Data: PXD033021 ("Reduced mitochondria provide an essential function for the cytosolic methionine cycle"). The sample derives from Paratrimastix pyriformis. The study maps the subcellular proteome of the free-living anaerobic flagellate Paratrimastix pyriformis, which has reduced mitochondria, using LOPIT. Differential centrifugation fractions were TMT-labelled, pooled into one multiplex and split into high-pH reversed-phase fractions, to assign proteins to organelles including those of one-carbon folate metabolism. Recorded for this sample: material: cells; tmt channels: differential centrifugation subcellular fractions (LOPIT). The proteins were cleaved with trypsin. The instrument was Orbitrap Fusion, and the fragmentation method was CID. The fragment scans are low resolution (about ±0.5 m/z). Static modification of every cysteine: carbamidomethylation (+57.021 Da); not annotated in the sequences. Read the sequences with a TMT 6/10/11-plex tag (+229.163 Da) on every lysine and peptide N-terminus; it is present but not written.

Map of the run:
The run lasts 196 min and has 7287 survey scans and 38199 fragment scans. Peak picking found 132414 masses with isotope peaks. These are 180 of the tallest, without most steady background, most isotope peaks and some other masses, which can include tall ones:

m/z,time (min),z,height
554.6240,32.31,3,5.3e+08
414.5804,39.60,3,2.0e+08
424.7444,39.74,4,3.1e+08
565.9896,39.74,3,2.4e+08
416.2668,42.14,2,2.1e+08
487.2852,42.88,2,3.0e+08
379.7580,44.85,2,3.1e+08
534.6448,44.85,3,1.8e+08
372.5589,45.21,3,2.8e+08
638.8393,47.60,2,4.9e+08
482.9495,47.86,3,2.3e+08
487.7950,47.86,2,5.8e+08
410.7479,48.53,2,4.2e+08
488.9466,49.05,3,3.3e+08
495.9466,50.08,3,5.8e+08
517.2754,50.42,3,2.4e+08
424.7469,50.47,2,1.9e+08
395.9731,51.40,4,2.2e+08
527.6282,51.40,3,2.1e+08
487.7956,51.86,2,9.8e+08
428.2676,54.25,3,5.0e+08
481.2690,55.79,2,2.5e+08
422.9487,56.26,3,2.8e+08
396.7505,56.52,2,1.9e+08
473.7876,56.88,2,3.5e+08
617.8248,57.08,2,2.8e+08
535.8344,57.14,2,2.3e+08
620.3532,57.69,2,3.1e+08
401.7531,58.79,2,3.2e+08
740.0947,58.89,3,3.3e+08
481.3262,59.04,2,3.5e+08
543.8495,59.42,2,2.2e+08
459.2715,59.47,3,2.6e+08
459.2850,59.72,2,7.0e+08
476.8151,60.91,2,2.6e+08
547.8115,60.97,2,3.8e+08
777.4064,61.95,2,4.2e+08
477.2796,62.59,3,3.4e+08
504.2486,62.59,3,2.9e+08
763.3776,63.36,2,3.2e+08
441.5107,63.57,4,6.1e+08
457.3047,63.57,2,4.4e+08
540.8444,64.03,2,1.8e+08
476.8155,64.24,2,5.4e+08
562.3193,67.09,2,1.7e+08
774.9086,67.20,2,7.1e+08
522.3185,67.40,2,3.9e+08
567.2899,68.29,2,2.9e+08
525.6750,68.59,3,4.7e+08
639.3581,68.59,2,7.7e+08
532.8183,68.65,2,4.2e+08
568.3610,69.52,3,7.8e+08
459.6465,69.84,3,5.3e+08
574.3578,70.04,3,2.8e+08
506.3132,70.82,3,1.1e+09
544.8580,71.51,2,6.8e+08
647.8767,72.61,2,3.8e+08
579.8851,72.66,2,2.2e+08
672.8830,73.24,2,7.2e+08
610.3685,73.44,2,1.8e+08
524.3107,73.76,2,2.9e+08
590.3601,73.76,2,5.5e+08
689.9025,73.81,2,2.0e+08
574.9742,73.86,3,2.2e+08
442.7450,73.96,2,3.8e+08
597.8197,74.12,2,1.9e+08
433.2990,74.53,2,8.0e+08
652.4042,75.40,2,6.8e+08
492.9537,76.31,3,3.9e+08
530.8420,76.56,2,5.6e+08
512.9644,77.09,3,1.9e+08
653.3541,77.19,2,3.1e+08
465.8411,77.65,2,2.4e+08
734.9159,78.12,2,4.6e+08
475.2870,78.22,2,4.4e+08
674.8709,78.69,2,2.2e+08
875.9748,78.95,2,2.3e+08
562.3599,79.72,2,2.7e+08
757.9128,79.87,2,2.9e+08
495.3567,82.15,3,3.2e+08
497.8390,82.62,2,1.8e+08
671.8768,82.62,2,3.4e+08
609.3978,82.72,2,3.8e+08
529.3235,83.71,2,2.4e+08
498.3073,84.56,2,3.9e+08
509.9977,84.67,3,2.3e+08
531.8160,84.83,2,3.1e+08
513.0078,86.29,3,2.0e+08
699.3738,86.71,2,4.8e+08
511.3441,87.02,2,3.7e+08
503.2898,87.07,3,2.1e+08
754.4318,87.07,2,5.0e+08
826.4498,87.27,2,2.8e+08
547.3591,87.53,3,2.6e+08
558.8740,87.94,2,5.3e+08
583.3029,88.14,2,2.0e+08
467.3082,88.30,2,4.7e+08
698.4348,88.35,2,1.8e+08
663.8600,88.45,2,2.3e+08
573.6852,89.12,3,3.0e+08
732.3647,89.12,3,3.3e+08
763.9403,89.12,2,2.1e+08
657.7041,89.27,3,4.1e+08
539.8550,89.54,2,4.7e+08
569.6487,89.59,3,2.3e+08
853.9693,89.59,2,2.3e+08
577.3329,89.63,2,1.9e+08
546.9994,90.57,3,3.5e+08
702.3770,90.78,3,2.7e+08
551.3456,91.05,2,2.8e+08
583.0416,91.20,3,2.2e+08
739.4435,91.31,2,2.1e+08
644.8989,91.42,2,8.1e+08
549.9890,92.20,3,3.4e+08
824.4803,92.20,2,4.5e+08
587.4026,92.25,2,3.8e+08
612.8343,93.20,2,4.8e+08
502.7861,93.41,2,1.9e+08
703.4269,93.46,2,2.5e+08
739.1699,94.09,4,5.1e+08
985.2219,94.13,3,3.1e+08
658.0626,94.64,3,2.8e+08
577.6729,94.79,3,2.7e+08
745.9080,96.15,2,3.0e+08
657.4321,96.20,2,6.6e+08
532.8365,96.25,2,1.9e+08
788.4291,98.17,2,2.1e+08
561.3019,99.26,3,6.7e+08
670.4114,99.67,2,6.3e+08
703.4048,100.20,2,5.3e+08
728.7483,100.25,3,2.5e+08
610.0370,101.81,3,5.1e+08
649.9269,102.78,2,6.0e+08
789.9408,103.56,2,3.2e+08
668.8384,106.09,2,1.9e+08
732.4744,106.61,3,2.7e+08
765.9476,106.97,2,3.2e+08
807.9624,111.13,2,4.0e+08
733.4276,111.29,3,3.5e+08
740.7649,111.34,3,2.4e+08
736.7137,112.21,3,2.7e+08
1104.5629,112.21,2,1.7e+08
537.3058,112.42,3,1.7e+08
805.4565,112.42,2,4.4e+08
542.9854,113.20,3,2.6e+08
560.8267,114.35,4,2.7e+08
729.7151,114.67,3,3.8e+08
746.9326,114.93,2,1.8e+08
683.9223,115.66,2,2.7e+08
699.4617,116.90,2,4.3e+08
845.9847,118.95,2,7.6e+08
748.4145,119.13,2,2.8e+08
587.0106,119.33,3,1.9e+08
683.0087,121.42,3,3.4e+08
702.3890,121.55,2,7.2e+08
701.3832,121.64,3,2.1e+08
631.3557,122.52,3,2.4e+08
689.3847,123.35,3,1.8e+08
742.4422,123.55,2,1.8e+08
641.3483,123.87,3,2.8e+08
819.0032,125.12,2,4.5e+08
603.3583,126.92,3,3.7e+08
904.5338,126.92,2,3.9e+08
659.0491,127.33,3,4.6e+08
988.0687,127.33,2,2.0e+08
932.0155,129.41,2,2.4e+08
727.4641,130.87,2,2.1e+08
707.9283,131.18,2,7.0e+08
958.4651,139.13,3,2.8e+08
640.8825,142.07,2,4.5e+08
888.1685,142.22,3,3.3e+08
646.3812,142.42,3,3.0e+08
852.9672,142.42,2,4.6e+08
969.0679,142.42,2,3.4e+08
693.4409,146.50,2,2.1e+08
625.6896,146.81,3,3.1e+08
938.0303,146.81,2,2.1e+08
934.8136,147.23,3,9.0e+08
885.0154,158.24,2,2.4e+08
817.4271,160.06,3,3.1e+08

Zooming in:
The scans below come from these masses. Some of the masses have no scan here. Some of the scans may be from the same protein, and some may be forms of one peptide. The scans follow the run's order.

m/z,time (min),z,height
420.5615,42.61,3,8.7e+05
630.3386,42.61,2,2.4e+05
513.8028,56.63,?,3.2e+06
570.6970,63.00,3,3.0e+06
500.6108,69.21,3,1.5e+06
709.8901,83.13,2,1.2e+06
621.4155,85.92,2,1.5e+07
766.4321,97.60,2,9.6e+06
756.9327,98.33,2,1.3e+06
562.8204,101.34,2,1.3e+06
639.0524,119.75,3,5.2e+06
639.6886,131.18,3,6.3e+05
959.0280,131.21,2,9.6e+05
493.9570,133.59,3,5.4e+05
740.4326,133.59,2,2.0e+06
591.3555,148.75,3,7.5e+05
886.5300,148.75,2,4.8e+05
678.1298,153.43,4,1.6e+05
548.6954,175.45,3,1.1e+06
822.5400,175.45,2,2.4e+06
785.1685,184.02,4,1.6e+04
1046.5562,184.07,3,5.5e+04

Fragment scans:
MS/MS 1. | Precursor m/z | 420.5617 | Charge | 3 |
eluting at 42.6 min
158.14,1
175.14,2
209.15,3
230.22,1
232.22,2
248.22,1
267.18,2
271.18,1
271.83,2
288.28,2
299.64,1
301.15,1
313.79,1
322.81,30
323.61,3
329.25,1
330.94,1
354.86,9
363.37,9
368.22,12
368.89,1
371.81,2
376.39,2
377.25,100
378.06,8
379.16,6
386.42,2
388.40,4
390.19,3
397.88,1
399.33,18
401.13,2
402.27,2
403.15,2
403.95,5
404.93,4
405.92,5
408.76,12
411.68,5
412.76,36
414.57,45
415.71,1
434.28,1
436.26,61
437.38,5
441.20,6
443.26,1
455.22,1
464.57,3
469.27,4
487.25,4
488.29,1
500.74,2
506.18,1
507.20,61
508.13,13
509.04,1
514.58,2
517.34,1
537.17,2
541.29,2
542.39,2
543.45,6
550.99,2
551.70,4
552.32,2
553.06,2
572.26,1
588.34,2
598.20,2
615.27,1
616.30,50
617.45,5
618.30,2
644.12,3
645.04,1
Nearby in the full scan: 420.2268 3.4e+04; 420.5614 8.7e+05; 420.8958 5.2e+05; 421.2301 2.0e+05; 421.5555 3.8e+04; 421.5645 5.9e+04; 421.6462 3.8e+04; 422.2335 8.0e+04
Peptide call: VGTEHAGFGR (prob. 99%)
Annotated peaks:
175.14 y1
322.81 y6^2
368.22 b2-H2O or b5-H2O^2
377.25 b5^2
412.76 b6^2
414.57 precursor-H2O^3
436.26 y4
437.38 y4 M+1
441.20 b7^2
469.27 b3-H2O
487.25 b3
488.29 b3 M+1
507.20 y5
508.13 y5 M+1
616.30 b4
617.45 b4 M+1

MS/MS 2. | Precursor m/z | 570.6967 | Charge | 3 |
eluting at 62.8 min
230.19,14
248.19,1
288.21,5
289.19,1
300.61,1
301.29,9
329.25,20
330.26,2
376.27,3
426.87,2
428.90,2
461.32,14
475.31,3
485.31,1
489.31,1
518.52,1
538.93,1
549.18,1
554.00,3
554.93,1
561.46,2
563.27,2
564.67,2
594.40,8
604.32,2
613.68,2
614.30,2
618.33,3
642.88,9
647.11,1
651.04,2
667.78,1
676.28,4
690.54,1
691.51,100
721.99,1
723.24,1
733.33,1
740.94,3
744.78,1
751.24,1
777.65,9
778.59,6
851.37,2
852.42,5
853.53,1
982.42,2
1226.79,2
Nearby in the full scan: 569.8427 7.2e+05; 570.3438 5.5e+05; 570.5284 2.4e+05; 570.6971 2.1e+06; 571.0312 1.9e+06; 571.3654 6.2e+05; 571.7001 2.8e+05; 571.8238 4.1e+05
Peptide call: VPPPKEEVK (prob. 99%)
Annotated peaks:
301.29 a1
329.25 b1
376.27 y1
461.32 y8^3
475.31 y2
554.00 b6^2
594.40 y6^2
618.33 b7^2
642.88 y7^2
691.51 y8^2

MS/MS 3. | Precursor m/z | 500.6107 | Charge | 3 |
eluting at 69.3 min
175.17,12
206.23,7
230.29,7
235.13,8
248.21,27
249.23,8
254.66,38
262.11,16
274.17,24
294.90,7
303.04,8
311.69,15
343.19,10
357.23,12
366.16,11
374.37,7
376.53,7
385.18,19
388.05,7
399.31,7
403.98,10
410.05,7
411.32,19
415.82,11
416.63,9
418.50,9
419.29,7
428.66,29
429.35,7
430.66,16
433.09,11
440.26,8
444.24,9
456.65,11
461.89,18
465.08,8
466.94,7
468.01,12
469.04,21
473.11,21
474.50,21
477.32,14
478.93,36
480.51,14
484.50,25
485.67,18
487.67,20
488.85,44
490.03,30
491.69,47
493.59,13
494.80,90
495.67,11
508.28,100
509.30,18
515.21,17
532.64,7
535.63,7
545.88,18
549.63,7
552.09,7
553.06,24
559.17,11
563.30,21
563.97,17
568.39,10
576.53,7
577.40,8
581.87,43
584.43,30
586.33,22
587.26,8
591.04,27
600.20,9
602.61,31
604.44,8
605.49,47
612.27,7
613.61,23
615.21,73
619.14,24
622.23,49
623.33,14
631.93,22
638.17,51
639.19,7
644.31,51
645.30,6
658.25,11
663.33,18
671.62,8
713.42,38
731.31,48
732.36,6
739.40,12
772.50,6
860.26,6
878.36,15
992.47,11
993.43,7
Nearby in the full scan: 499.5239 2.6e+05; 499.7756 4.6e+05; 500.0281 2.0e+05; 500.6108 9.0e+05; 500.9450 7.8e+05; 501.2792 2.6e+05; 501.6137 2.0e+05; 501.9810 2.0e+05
Peptide call: LTAESFNPHVR (prob. 99%)
Annotated peaks:
175.17 y1
206.23 y3^2
254.66 y4^2
274.17 y2
311.69 y5^2
343.19 b1
366.16 b5^2
385.18 y6^2
411.32 y3
428.66 y7^2
444.24 b2
494.80 precursor-H2O^3
508.28 y4
509.30 y4 M+1
515.21 b3
622.23 y5
623.33 y5 M+1
644.31 b4
645.30 b4 M+1
663.33 b10^2
731.31 b5
732.36 b5 M+1
878.36 b6
992.47 b7
993.43 b7 M+1

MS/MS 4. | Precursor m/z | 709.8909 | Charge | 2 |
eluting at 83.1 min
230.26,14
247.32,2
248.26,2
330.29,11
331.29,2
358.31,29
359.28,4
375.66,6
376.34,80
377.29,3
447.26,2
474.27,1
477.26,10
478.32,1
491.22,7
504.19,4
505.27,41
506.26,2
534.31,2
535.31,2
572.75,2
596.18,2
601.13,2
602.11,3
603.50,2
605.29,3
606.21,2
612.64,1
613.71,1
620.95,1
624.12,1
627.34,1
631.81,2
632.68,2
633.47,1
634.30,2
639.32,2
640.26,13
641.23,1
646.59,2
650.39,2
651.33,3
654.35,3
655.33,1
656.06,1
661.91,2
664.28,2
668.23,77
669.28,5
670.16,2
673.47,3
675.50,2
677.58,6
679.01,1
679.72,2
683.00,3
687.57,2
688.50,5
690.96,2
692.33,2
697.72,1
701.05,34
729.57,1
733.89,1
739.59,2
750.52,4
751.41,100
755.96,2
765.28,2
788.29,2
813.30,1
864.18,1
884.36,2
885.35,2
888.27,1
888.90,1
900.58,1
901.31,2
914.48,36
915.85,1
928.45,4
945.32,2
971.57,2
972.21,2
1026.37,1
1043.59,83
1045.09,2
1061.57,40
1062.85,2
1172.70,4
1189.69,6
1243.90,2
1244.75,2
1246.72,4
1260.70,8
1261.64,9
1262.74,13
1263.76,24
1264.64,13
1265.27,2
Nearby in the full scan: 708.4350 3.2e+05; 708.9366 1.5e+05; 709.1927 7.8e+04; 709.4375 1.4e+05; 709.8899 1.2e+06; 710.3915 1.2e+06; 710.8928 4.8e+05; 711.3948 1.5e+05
Peptide call: QFYPYDK (prob. 99%)
Annotated peaks:
330.29 a1
358.31 b1 or y1-H2O
376.34 y1 or y4^2
477.26 a2
491.22 y2
505.27 b2
506.26 b2 M+1
640.26 a3
651.33 b3-NH3
654.35 y3
655.33 y3 M+1
668.23 b3
669.28 b3 M+1
701.05 precursor-H2O^2
751.41 y4
914.48 y5
928.45 b5
1043.59 b6
1061.57 y6

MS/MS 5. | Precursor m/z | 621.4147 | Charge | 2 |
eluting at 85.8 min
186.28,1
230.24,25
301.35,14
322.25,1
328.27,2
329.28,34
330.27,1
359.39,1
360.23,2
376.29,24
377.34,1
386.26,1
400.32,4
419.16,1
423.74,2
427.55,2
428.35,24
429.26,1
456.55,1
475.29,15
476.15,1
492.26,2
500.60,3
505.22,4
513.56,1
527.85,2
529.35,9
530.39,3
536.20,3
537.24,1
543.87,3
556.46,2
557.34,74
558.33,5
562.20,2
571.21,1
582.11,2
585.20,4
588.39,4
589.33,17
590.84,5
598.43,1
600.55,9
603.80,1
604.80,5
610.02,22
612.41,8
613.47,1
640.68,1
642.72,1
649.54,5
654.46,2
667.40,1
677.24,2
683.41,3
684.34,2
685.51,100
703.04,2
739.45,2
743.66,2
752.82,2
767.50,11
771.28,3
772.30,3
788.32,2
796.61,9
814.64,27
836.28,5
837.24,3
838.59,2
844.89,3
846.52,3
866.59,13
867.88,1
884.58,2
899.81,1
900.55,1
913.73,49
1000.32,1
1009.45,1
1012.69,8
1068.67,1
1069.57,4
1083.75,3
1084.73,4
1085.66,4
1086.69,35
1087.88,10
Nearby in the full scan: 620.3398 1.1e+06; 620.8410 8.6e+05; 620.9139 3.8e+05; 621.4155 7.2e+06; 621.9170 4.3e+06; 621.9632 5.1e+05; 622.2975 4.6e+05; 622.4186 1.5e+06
Peptide call: VVEPIVK (prob. 99%)
Annotated peaks:
301.35 a1
329.28 b1
376.29 y1
377.34 y1 M+1
400.32 a2
428.35 b2
429.26 b2 M+1
475.29 y2
476.15 y2 M+1
529.35 a3
557.34 b3
558.33 b3 M+1
588.39 y3
612.41 precursor-H2O^2
654.46 b4
685.51 y4
767.50 b5
796.61 y5-H2O
814.64 y5
838.59 a6
866.59 b6
913.73 y6

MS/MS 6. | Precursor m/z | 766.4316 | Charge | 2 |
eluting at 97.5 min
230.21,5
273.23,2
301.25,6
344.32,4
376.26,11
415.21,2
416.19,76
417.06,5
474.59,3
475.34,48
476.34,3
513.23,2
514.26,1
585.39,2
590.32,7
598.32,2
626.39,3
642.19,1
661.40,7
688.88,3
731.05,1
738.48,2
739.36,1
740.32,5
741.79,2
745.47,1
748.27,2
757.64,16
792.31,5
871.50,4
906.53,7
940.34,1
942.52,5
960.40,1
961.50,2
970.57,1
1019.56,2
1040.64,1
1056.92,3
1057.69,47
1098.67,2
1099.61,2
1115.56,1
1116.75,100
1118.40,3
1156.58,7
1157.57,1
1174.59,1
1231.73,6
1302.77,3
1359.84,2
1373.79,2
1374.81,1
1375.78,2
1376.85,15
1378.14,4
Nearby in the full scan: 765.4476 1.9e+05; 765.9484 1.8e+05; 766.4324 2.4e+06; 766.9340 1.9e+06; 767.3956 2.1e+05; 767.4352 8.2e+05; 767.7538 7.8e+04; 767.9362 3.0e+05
Peptide call: ADPLNMADVK (prob. 99%)
Annotated peaks:
273.23 a1
301.25 b1
376.26 y1
416.19 b2
417.06 b2 M+1
475.34 y2
476.34 y2 M+1
513.23 b3
590.32 y3
598.32 a4
626.39 b4
661.40 y4
740.32 b5
757.64 precursor-H2O^2
792.31 y5
871.50 b6
906.53 y6
942.52 b7
1057.69 b8
1098.67 y8-H2O
1116.75 y8
1156.58 b9
1157.57 b9 M+1
1231.73 y9

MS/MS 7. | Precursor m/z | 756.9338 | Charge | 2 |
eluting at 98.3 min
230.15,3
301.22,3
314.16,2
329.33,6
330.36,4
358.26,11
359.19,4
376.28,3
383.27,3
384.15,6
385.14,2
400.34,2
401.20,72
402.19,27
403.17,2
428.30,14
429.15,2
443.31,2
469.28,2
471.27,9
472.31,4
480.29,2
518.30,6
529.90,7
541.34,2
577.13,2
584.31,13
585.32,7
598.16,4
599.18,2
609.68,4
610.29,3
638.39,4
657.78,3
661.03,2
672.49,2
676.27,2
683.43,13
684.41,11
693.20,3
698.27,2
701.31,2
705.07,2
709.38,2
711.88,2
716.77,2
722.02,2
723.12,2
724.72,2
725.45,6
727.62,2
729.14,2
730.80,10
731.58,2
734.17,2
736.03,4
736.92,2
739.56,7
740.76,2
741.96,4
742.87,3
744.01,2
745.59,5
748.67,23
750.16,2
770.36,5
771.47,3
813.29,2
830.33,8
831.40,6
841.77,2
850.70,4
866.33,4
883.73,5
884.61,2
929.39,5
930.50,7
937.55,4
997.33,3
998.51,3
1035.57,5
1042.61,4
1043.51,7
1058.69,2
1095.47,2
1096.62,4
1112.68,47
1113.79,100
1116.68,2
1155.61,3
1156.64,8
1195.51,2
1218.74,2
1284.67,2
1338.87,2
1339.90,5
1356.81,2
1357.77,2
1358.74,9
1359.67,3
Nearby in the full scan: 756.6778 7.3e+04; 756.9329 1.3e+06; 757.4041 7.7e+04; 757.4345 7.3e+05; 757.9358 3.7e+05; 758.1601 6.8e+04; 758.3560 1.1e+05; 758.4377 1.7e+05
Peptide call: QLLVSLNDPER (prob. 99%)
Annotated peaks:
358.26 b1
359.19 b1 M+1
383.27 y3-H2O
384.15 y3-NH3
385.14 y3-NH3 M+1
401.20 y3
402.19 y3 M+1
443.31 a2
471.27 b2
472.31 b2 M+1
584.31 b3
683.43 b4
748.67 precursor-NH3^2
813.29 y7-NH3
830.33 y7
831.40 y7 M+1
929.39 y8
1042.61 y9
1112.68 b8
1155.61 y10

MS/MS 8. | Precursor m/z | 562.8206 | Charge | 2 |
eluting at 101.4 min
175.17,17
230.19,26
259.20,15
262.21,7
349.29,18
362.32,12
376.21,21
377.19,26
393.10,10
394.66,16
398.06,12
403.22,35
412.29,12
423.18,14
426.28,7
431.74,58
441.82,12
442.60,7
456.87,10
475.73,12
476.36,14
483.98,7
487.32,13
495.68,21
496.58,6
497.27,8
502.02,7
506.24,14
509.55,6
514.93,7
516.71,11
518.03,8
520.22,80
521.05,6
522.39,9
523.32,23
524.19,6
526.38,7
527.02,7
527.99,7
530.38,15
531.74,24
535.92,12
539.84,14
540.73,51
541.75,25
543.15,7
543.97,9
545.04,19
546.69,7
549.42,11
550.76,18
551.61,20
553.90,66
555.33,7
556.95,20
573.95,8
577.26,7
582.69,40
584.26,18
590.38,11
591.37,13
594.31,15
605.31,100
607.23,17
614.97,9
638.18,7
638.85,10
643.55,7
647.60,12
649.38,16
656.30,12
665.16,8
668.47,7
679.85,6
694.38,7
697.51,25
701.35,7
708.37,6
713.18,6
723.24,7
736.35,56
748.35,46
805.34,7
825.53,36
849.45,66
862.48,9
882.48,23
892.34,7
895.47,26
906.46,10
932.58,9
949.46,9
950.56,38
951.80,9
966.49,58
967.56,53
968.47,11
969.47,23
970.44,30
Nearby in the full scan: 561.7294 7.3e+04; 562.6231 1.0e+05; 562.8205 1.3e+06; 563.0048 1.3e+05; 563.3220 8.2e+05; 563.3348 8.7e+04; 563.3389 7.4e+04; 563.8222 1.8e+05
Peptide call: FVEMLTR (prob. 99%)
Annotated peaks:
175.17 y1
349.29 a1
377.19 b1
476.36 b2
520.22 y4
521.05 y4 M+1
553.90 precursor-H2O^2
577.26 a3
605.31 b3
649.38 y5
708.37 a4
736.35 b4
748.35 y6
849.45 b5
950.56 b6

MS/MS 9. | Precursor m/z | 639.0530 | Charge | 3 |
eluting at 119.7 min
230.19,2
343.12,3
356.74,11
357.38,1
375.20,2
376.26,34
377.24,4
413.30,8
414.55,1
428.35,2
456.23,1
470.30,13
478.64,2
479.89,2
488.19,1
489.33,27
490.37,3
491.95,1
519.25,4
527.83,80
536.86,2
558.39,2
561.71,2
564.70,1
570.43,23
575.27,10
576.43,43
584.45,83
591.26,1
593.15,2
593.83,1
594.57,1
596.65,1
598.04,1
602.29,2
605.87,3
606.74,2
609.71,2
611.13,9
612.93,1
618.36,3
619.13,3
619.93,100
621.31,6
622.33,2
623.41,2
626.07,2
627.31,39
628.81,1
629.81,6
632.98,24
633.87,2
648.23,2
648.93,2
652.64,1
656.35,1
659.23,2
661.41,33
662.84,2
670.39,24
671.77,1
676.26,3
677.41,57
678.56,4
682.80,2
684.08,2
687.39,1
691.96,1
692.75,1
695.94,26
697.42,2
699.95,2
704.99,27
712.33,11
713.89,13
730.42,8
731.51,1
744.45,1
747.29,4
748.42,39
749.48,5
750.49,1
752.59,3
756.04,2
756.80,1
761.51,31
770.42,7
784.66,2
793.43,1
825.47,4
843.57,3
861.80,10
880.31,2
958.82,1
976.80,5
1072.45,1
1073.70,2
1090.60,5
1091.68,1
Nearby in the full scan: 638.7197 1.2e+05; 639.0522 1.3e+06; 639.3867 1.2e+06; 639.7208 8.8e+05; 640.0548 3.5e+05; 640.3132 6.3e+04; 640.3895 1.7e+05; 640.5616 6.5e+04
Peptide call: VVFHLNDLATSLK (prob. 99%)
Annotated peaks:
356.74 b4^2
376.26 y1
377.24 y1 M+1
413.30 b5^2
470.30 b6^2
489.33 y2
490.37 y2 M+1
527.83 b7^2
575.27 b3 or b8-H2O^2
576.43 y3
584.45 b8^2
611.13 b9-H2O^2 or b9-NH3^2
619.93 b9^2
632.98 precursor-H2O^3
661.41 b10-H2O^2
670.39 b10^2
677.41 y4
678.56 y4 M+1
704.99 b11-H2O^2
712.33 b4
713.89 b11^2
730.42 y5-H2O
731.51 y5-H2O M+1
748.42 y5
749.48 y5 M+1
761.51 b12-H2O^2
770.42 b12^2
825.47 b5
843.57 y6-H2O
1090.60 y8
1091.68 y8 M+1

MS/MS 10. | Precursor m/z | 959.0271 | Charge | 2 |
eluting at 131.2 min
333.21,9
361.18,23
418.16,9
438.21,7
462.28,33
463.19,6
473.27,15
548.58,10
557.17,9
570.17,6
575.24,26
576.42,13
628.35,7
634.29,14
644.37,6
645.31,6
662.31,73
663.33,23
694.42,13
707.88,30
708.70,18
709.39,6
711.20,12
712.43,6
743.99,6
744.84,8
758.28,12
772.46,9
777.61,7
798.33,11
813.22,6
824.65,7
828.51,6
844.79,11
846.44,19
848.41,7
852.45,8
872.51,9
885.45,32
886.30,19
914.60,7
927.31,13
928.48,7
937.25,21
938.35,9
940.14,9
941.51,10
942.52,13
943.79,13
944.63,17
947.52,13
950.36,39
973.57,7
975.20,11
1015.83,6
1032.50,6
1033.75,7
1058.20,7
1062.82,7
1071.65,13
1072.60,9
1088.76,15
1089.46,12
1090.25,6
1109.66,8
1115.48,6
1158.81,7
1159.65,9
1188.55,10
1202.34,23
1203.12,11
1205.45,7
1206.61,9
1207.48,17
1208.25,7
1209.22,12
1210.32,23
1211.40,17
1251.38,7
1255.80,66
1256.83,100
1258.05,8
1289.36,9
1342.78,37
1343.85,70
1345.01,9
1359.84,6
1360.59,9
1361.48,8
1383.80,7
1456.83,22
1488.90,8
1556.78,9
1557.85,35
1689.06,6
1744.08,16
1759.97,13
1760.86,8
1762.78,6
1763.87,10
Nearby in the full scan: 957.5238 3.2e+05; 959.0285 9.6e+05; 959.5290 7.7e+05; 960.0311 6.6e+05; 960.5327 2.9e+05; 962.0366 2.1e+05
Peptide call: MTLSPSWSSPALAALR (prob. 99%)
Annotated peaks:
333.21 a1
361.18 b1
462.28 b2
463.19 b2 M+1
575.24 b3
576.42 b3 M+1
628.35 y12^2
634.29 a4
644.37 b4-H2O
662.31 b4
663.33 b4 M+1
694.42 y7-NH3
798.33 y8
828.51 b6-H2O
846.44 b6
885.45 y9
886.30 y9 M+1
950.36 precursor-H2O^2
1032.50 b7
1071.65 y10
1072.60 y10 M+1
1188.55 b9-H2O
1206.61 b9
1255.80 y12
1342.78 y13
1556.78 y15

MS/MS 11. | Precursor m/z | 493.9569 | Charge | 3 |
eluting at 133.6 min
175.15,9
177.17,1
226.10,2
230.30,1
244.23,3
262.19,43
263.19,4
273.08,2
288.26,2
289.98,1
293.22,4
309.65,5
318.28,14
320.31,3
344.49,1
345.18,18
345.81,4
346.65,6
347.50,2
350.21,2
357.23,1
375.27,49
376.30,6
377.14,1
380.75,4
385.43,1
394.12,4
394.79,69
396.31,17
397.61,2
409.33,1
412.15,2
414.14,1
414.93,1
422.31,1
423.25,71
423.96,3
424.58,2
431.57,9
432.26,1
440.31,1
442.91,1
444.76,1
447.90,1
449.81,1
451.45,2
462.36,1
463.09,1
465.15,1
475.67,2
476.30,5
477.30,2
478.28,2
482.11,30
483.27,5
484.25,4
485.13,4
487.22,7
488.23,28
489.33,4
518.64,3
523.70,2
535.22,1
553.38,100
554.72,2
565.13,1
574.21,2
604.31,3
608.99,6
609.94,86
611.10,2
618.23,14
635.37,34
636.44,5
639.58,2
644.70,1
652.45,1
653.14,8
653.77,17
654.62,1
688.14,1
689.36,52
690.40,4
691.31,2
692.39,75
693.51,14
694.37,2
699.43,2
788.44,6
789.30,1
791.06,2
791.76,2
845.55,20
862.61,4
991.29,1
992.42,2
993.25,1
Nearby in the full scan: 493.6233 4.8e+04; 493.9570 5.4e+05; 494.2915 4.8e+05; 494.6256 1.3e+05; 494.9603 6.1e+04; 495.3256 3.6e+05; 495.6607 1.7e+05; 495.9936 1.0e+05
Peptide call: ASVMAVGFLLSR (prob. 99%)
Annotated peaks:
175.15 y1
262.19 y2
318.28 y5^2
345.18 b5^2
346.65 y6^2
375.27 y3
376.30 y3 M+1
394.79 b6^2
396.31 y7^2
423.25 b7^2
431.57 y8^2
487.22 b3
553.38 b9^2
609.94 b10^2
618.23 b4
635.37 y5
636.44 y5 M+1
653.77 b11^2
689.36 b5
690.40 b5 M+1
692.39 y6
693.51 y6 M+1
788.44 b6
789.30 b6 M+1
845.55 b7
862.61 y8
992.42 b8
993.25 b8 M+1

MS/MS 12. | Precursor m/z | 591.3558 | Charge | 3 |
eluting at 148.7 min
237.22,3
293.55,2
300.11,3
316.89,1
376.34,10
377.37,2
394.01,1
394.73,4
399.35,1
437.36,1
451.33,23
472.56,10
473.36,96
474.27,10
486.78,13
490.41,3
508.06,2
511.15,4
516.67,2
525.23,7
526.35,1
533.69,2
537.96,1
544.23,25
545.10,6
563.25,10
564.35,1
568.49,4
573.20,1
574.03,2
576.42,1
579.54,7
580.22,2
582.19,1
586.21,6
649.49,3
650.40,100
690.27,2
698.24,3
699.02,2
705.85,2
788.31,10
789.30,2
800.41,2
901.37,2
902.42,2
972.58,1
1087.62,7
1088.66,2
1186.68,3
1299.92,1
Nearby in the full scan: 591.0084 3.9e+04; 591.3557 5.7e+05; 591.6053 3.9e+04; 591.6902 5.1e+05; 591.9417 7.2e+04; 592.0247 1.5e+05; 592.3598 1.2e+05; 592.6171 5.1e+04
Peptide call: FWPQIADVLPK (prob. 99%)
Annotated peaks:
237.22 y2^2
376.34 y1
394.73 b4^2
451.33 b5^2
473.36 y2
474.27 y2 M+1
486.78 b6^2
544.23 b7^2
563.25 b2
564.35 b2 M+1
568.49 y3-H2O
650.40 b9^2
788.31 b4
789.30 b4 M+1
800.41 y5
972.58 b6
1087.62 b7
1088.66 b7 M+1
1186.68 b8

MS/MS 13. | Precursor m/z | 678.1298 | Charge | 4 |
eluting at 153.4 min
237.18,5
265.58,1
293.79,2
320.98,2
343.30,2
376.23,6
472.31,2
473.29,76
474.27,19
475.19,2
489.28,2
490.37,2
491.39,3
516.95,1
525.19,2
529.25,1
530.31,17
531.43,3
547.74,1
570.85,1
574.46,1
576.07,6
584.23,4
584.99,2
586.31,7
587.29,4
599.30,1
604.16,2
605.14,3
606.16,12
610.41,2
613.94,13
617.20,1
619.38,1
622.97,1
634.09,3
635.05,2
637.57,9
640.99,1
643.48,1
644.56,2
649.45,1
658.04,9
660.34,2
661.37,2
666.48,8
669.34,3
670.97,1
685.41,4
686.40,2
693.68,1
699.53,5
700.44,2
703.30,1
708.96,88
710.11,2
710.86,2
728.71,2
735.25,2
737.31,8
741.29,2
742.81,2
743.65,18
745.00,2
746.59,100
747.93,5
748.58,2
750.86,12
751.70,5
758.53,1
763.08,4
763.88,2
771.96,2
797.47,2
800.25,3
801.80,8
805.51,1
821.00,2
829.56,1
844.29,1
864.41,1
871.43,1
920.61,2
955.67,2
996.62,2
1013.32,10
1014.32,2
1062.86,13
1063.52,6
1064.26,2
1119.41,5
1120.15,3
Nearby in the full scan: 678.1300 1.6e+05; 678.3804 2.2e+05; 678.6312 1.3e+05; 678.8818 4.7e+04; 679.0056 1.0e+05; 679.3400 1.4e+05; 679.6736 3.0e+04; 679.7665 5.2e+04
Compared with scan 12, the neutral mass is about 937.44 Da heavier. Shared peaks include scan 12's y1, y2 and y2^2.
Peptide call: RLDDMVAHFWPQIADVLPK (prob. 99%)
Annotated peaks:
237.18 y2^2
293.79 y3^2
376.23 y1
473.29 y2
474.27 y2 M+1
613.94 b13^3
637.57 b14^3
658.04 b9^2
685.41 y4
686.40 y4 M+1
708.96 b16^3
746.59 b17^3
750.86 b10^2
771.96 y11^2
1013.32 b15^2 or b7-NH3
1062.86 b16^2

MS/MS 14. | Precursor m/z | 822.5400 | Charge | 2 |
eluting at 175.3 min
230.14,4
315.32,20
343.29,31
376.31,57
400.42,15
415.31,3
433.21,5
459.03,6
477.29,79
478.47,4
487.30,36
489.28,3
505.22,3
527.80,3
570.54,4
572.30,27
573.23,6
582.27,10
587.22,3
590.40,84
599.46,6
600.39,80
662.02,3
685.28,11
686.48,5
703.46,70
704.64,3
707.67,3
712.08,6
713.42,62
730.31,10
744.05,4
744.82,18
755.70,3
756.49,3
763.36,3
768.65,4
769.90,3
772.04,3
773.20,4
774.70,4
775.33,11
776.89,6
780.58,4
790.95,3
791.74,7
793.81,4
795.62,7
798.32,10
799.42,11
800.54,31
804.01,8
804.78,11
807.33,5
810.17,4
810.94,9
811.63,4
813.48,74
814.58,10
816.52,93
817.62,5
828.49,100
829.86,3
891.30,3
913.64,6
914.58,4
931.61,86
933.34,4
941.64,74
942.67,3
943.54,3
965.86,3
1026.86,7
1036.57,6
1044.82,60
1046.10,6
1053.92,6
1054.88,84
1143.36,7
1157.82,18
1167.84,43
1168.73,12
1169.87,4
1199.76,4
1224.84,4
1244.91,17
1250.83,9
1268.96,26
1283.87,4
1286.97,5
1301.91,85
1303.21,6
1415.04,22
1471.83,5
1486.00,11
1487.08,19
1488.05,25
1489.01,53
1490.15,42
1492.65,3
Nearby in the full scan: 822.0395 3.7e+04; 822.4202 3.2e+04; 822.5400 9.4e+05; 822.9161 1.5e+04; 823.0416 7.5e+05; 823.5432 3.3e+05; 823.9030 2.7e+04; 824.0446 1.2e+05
Peptide call: IGSLIDILLTK (prob. 99%)
Annotated peaks:
315.32 a1
343.29 b1
376.31 y1
400.42 b2
477.29 y2
478.47 y2 M+1
487.30 b3
572.30 a4 or y3-H2O
582.27 b4-H2O
590.40 y3
600.39 b4
703.46 y4
704.64 y4 M+1
713.42 b5
813.48 precursor-H2O^2
816.52 y5
817.62 y5 M+1
828.49 b6
931.61 y6
941.64 b7
942.67 b7 M+1
1044.82 y7
1157.82 y8
1167.84 b9
1168.73 b9 M+1
1244.91 y9
1250.83 b10-H2O
1268.96 b10
1283.87 y10-H2O
1301.91 y10

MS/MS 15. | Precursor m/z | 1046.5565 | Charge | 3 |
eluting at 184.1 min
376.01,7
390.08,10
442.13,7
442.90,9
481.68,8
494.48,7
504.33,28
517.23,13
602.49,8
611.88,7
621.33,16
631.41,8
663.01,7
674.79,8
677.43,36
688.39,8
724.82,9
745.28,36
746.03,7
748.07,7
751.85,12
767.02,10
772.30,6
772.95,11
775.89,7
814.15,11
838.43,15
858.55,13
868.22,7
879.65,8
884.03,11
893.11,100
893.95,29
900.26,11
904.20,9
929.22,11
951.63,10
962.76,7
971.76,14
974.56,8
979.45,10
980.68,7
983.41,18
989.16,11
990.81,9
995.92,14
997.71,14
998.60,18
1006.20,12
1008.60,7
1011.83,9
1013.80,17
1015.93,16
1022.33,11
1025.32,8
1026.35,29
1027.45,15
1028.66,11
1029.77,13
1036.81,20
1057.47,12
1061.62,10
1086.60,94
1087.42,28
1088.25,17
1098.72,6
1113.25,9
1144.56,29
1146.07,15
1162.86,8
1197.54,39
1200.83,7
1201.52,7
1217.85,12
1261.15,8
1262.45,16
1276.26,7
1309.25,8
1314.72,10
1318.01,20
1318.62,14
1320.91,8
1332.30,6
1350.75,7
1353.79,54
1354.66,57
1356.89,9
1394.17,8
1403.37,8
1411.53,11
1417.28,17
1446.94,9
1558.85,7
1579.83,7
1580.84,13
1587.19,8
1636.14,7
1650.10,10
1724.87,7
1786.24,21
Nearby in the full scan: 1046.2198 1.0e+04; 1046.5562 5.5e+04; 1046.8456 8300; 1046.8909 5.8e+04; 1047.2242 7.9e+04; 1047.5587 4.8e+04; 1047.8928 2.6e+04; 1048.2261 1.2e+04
Peptide call: CLAGPTADAPGLPEGPSGFLAALGALSELR (prob. 99%)
Annotated peaks:
390.08 b1
504.33 y4
631.41 b4
677.43 b12^2
688.39 y6
745.28 y7
751.85 y15^2
858.55 y8
893.11 y18^2
1086.60 b9
1087.42 b9 M+1
1197.54 b23^2
1261.15 b25^2
1318.01 b26^2 or y13
1318.62 y28^2
1353.79 b12
1558.85 y16
1579.83 b14

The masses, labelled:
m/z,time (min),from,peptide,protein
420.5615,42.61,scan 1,VGTEHAGFGR,Phosphatidylinositol-3 (A0ABQ8UHN8)
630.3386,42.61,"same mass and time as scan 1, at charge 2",VGTEHAGFGR,Phosphatidylinositol-3 (A0ABQ8UHN8)
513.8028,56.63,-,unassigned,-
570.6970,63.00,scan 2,VPPPKEEVK,26S proteasome non-ATPase regulatory subunit 1 B (A0ABQ8UL47)
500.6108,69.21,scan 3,LTAESFNPHVR,26S proteasome non-ATPase regulatory subunit 1 B (A0ABQ8UL47)
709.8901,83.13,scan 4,QFYPYDK,SH3 domain-containing protein (A0ABQ8UF51)
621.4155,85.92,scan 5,VVEPIVK,26S proteasome non-ATPase regulatory subunit 1 B (A0ABQ8UL47)
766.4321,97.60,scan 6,ADPLNMADVK,26S proteasome non-ATPase regulatory subunit 1 B (A0ABQ8UL47)
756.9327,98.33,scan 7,QLLVSLNDPER,26S proteasome non-ATPase regulatory subunit 1 B (A0ABQ8UL47)
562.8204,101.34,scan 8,FVEMLTR,Phosphatidylinositol-3 (A0ABQ8UHN8)
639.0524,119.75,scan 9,VVFHLNDLATSLK,26S proteasome non-ATPase regulatory subunit 1 B (A0ABQ8UL47)
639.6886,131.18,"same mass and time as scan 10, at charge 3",MTLSPSWSSPALAALR,Phosphatidylinositol-3 (A0ABQ8UHN8)
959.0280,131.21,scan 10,MTLSPSWSSPALAALR,Phosphatidylinositol-3 (A0ABQ8UHN8)
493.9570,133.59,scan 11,ASVMAVGFLLSR,26S proteasome non-ATPase regulatory subunit 1 B (A0ABQ8UL47)
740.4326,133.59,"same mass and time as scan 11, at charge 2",ASVMAVGFLLSR,26S proteasome non-ATPase regulatory subunit 1 B (A0ABQ8UL47)
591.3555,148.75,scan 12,FWPQIADVLPK,26S proteasome non-ATPase regulatory subunit 1 B (A0ABQ8UL47)
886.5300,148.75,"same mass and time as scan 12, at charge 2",FWPQIADVLPK,26S proteasome non-ATPase regulatory subunit 1 B (A0ABQ8UL47)
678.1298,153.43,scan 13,RLDDMVAHFWPQIADVLPK,26S proteasome non-ATPase regulatory subunit 1 B (A0ABQ8UL47)
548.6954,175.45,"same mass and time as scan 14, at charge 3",IGSLIDILLTK,SH3 domain-containing protein (A0ABQ8UF51)
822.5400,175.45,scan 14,IGSLIDILLTK,SH3 domain-containing protein (A0ABQ8UF51)
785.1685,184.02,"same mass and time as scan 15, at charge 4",CLAGPTADAPGLPEGPSGFLAALGALSELR,Phosphatidylinositol-3 (A0ABQ8UHN8)
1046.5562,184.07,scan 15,CLAGPTADAPGLPEGPSGFLAALGALSELR,Phosphatidylinositol-3 (A0ABQ8UHN8)

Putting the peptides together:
- Scans 1, 8, 10 and 15: 4 peptides of Phosphatidylinositol-3 (PAPYR_5526, A0ABQ8UHN8). These scans cover residues 477-516, 819-834 and 914-920 of its 937 residues.
- Scans 2, 3, 5, 6, 7, 9, 11, 12 and 13: 9 peptides of 26S proteasome non-ATPase regulatory subunit 1 B (PAPYR_5633, A0ABQ8UL47). These scans cover residues 34-52, 75-87, 226-236, 317-326, 600-611, 622-632, 704-710 and 801-809 of its 919 residues.
- Scans 4 and 14: 2 peptides of SH3 domain-containing protein (PAPYR_6438, A0ABQ8UF51). These scans cover residues 1557-1563 and 1683-1693 of its 1843 residues.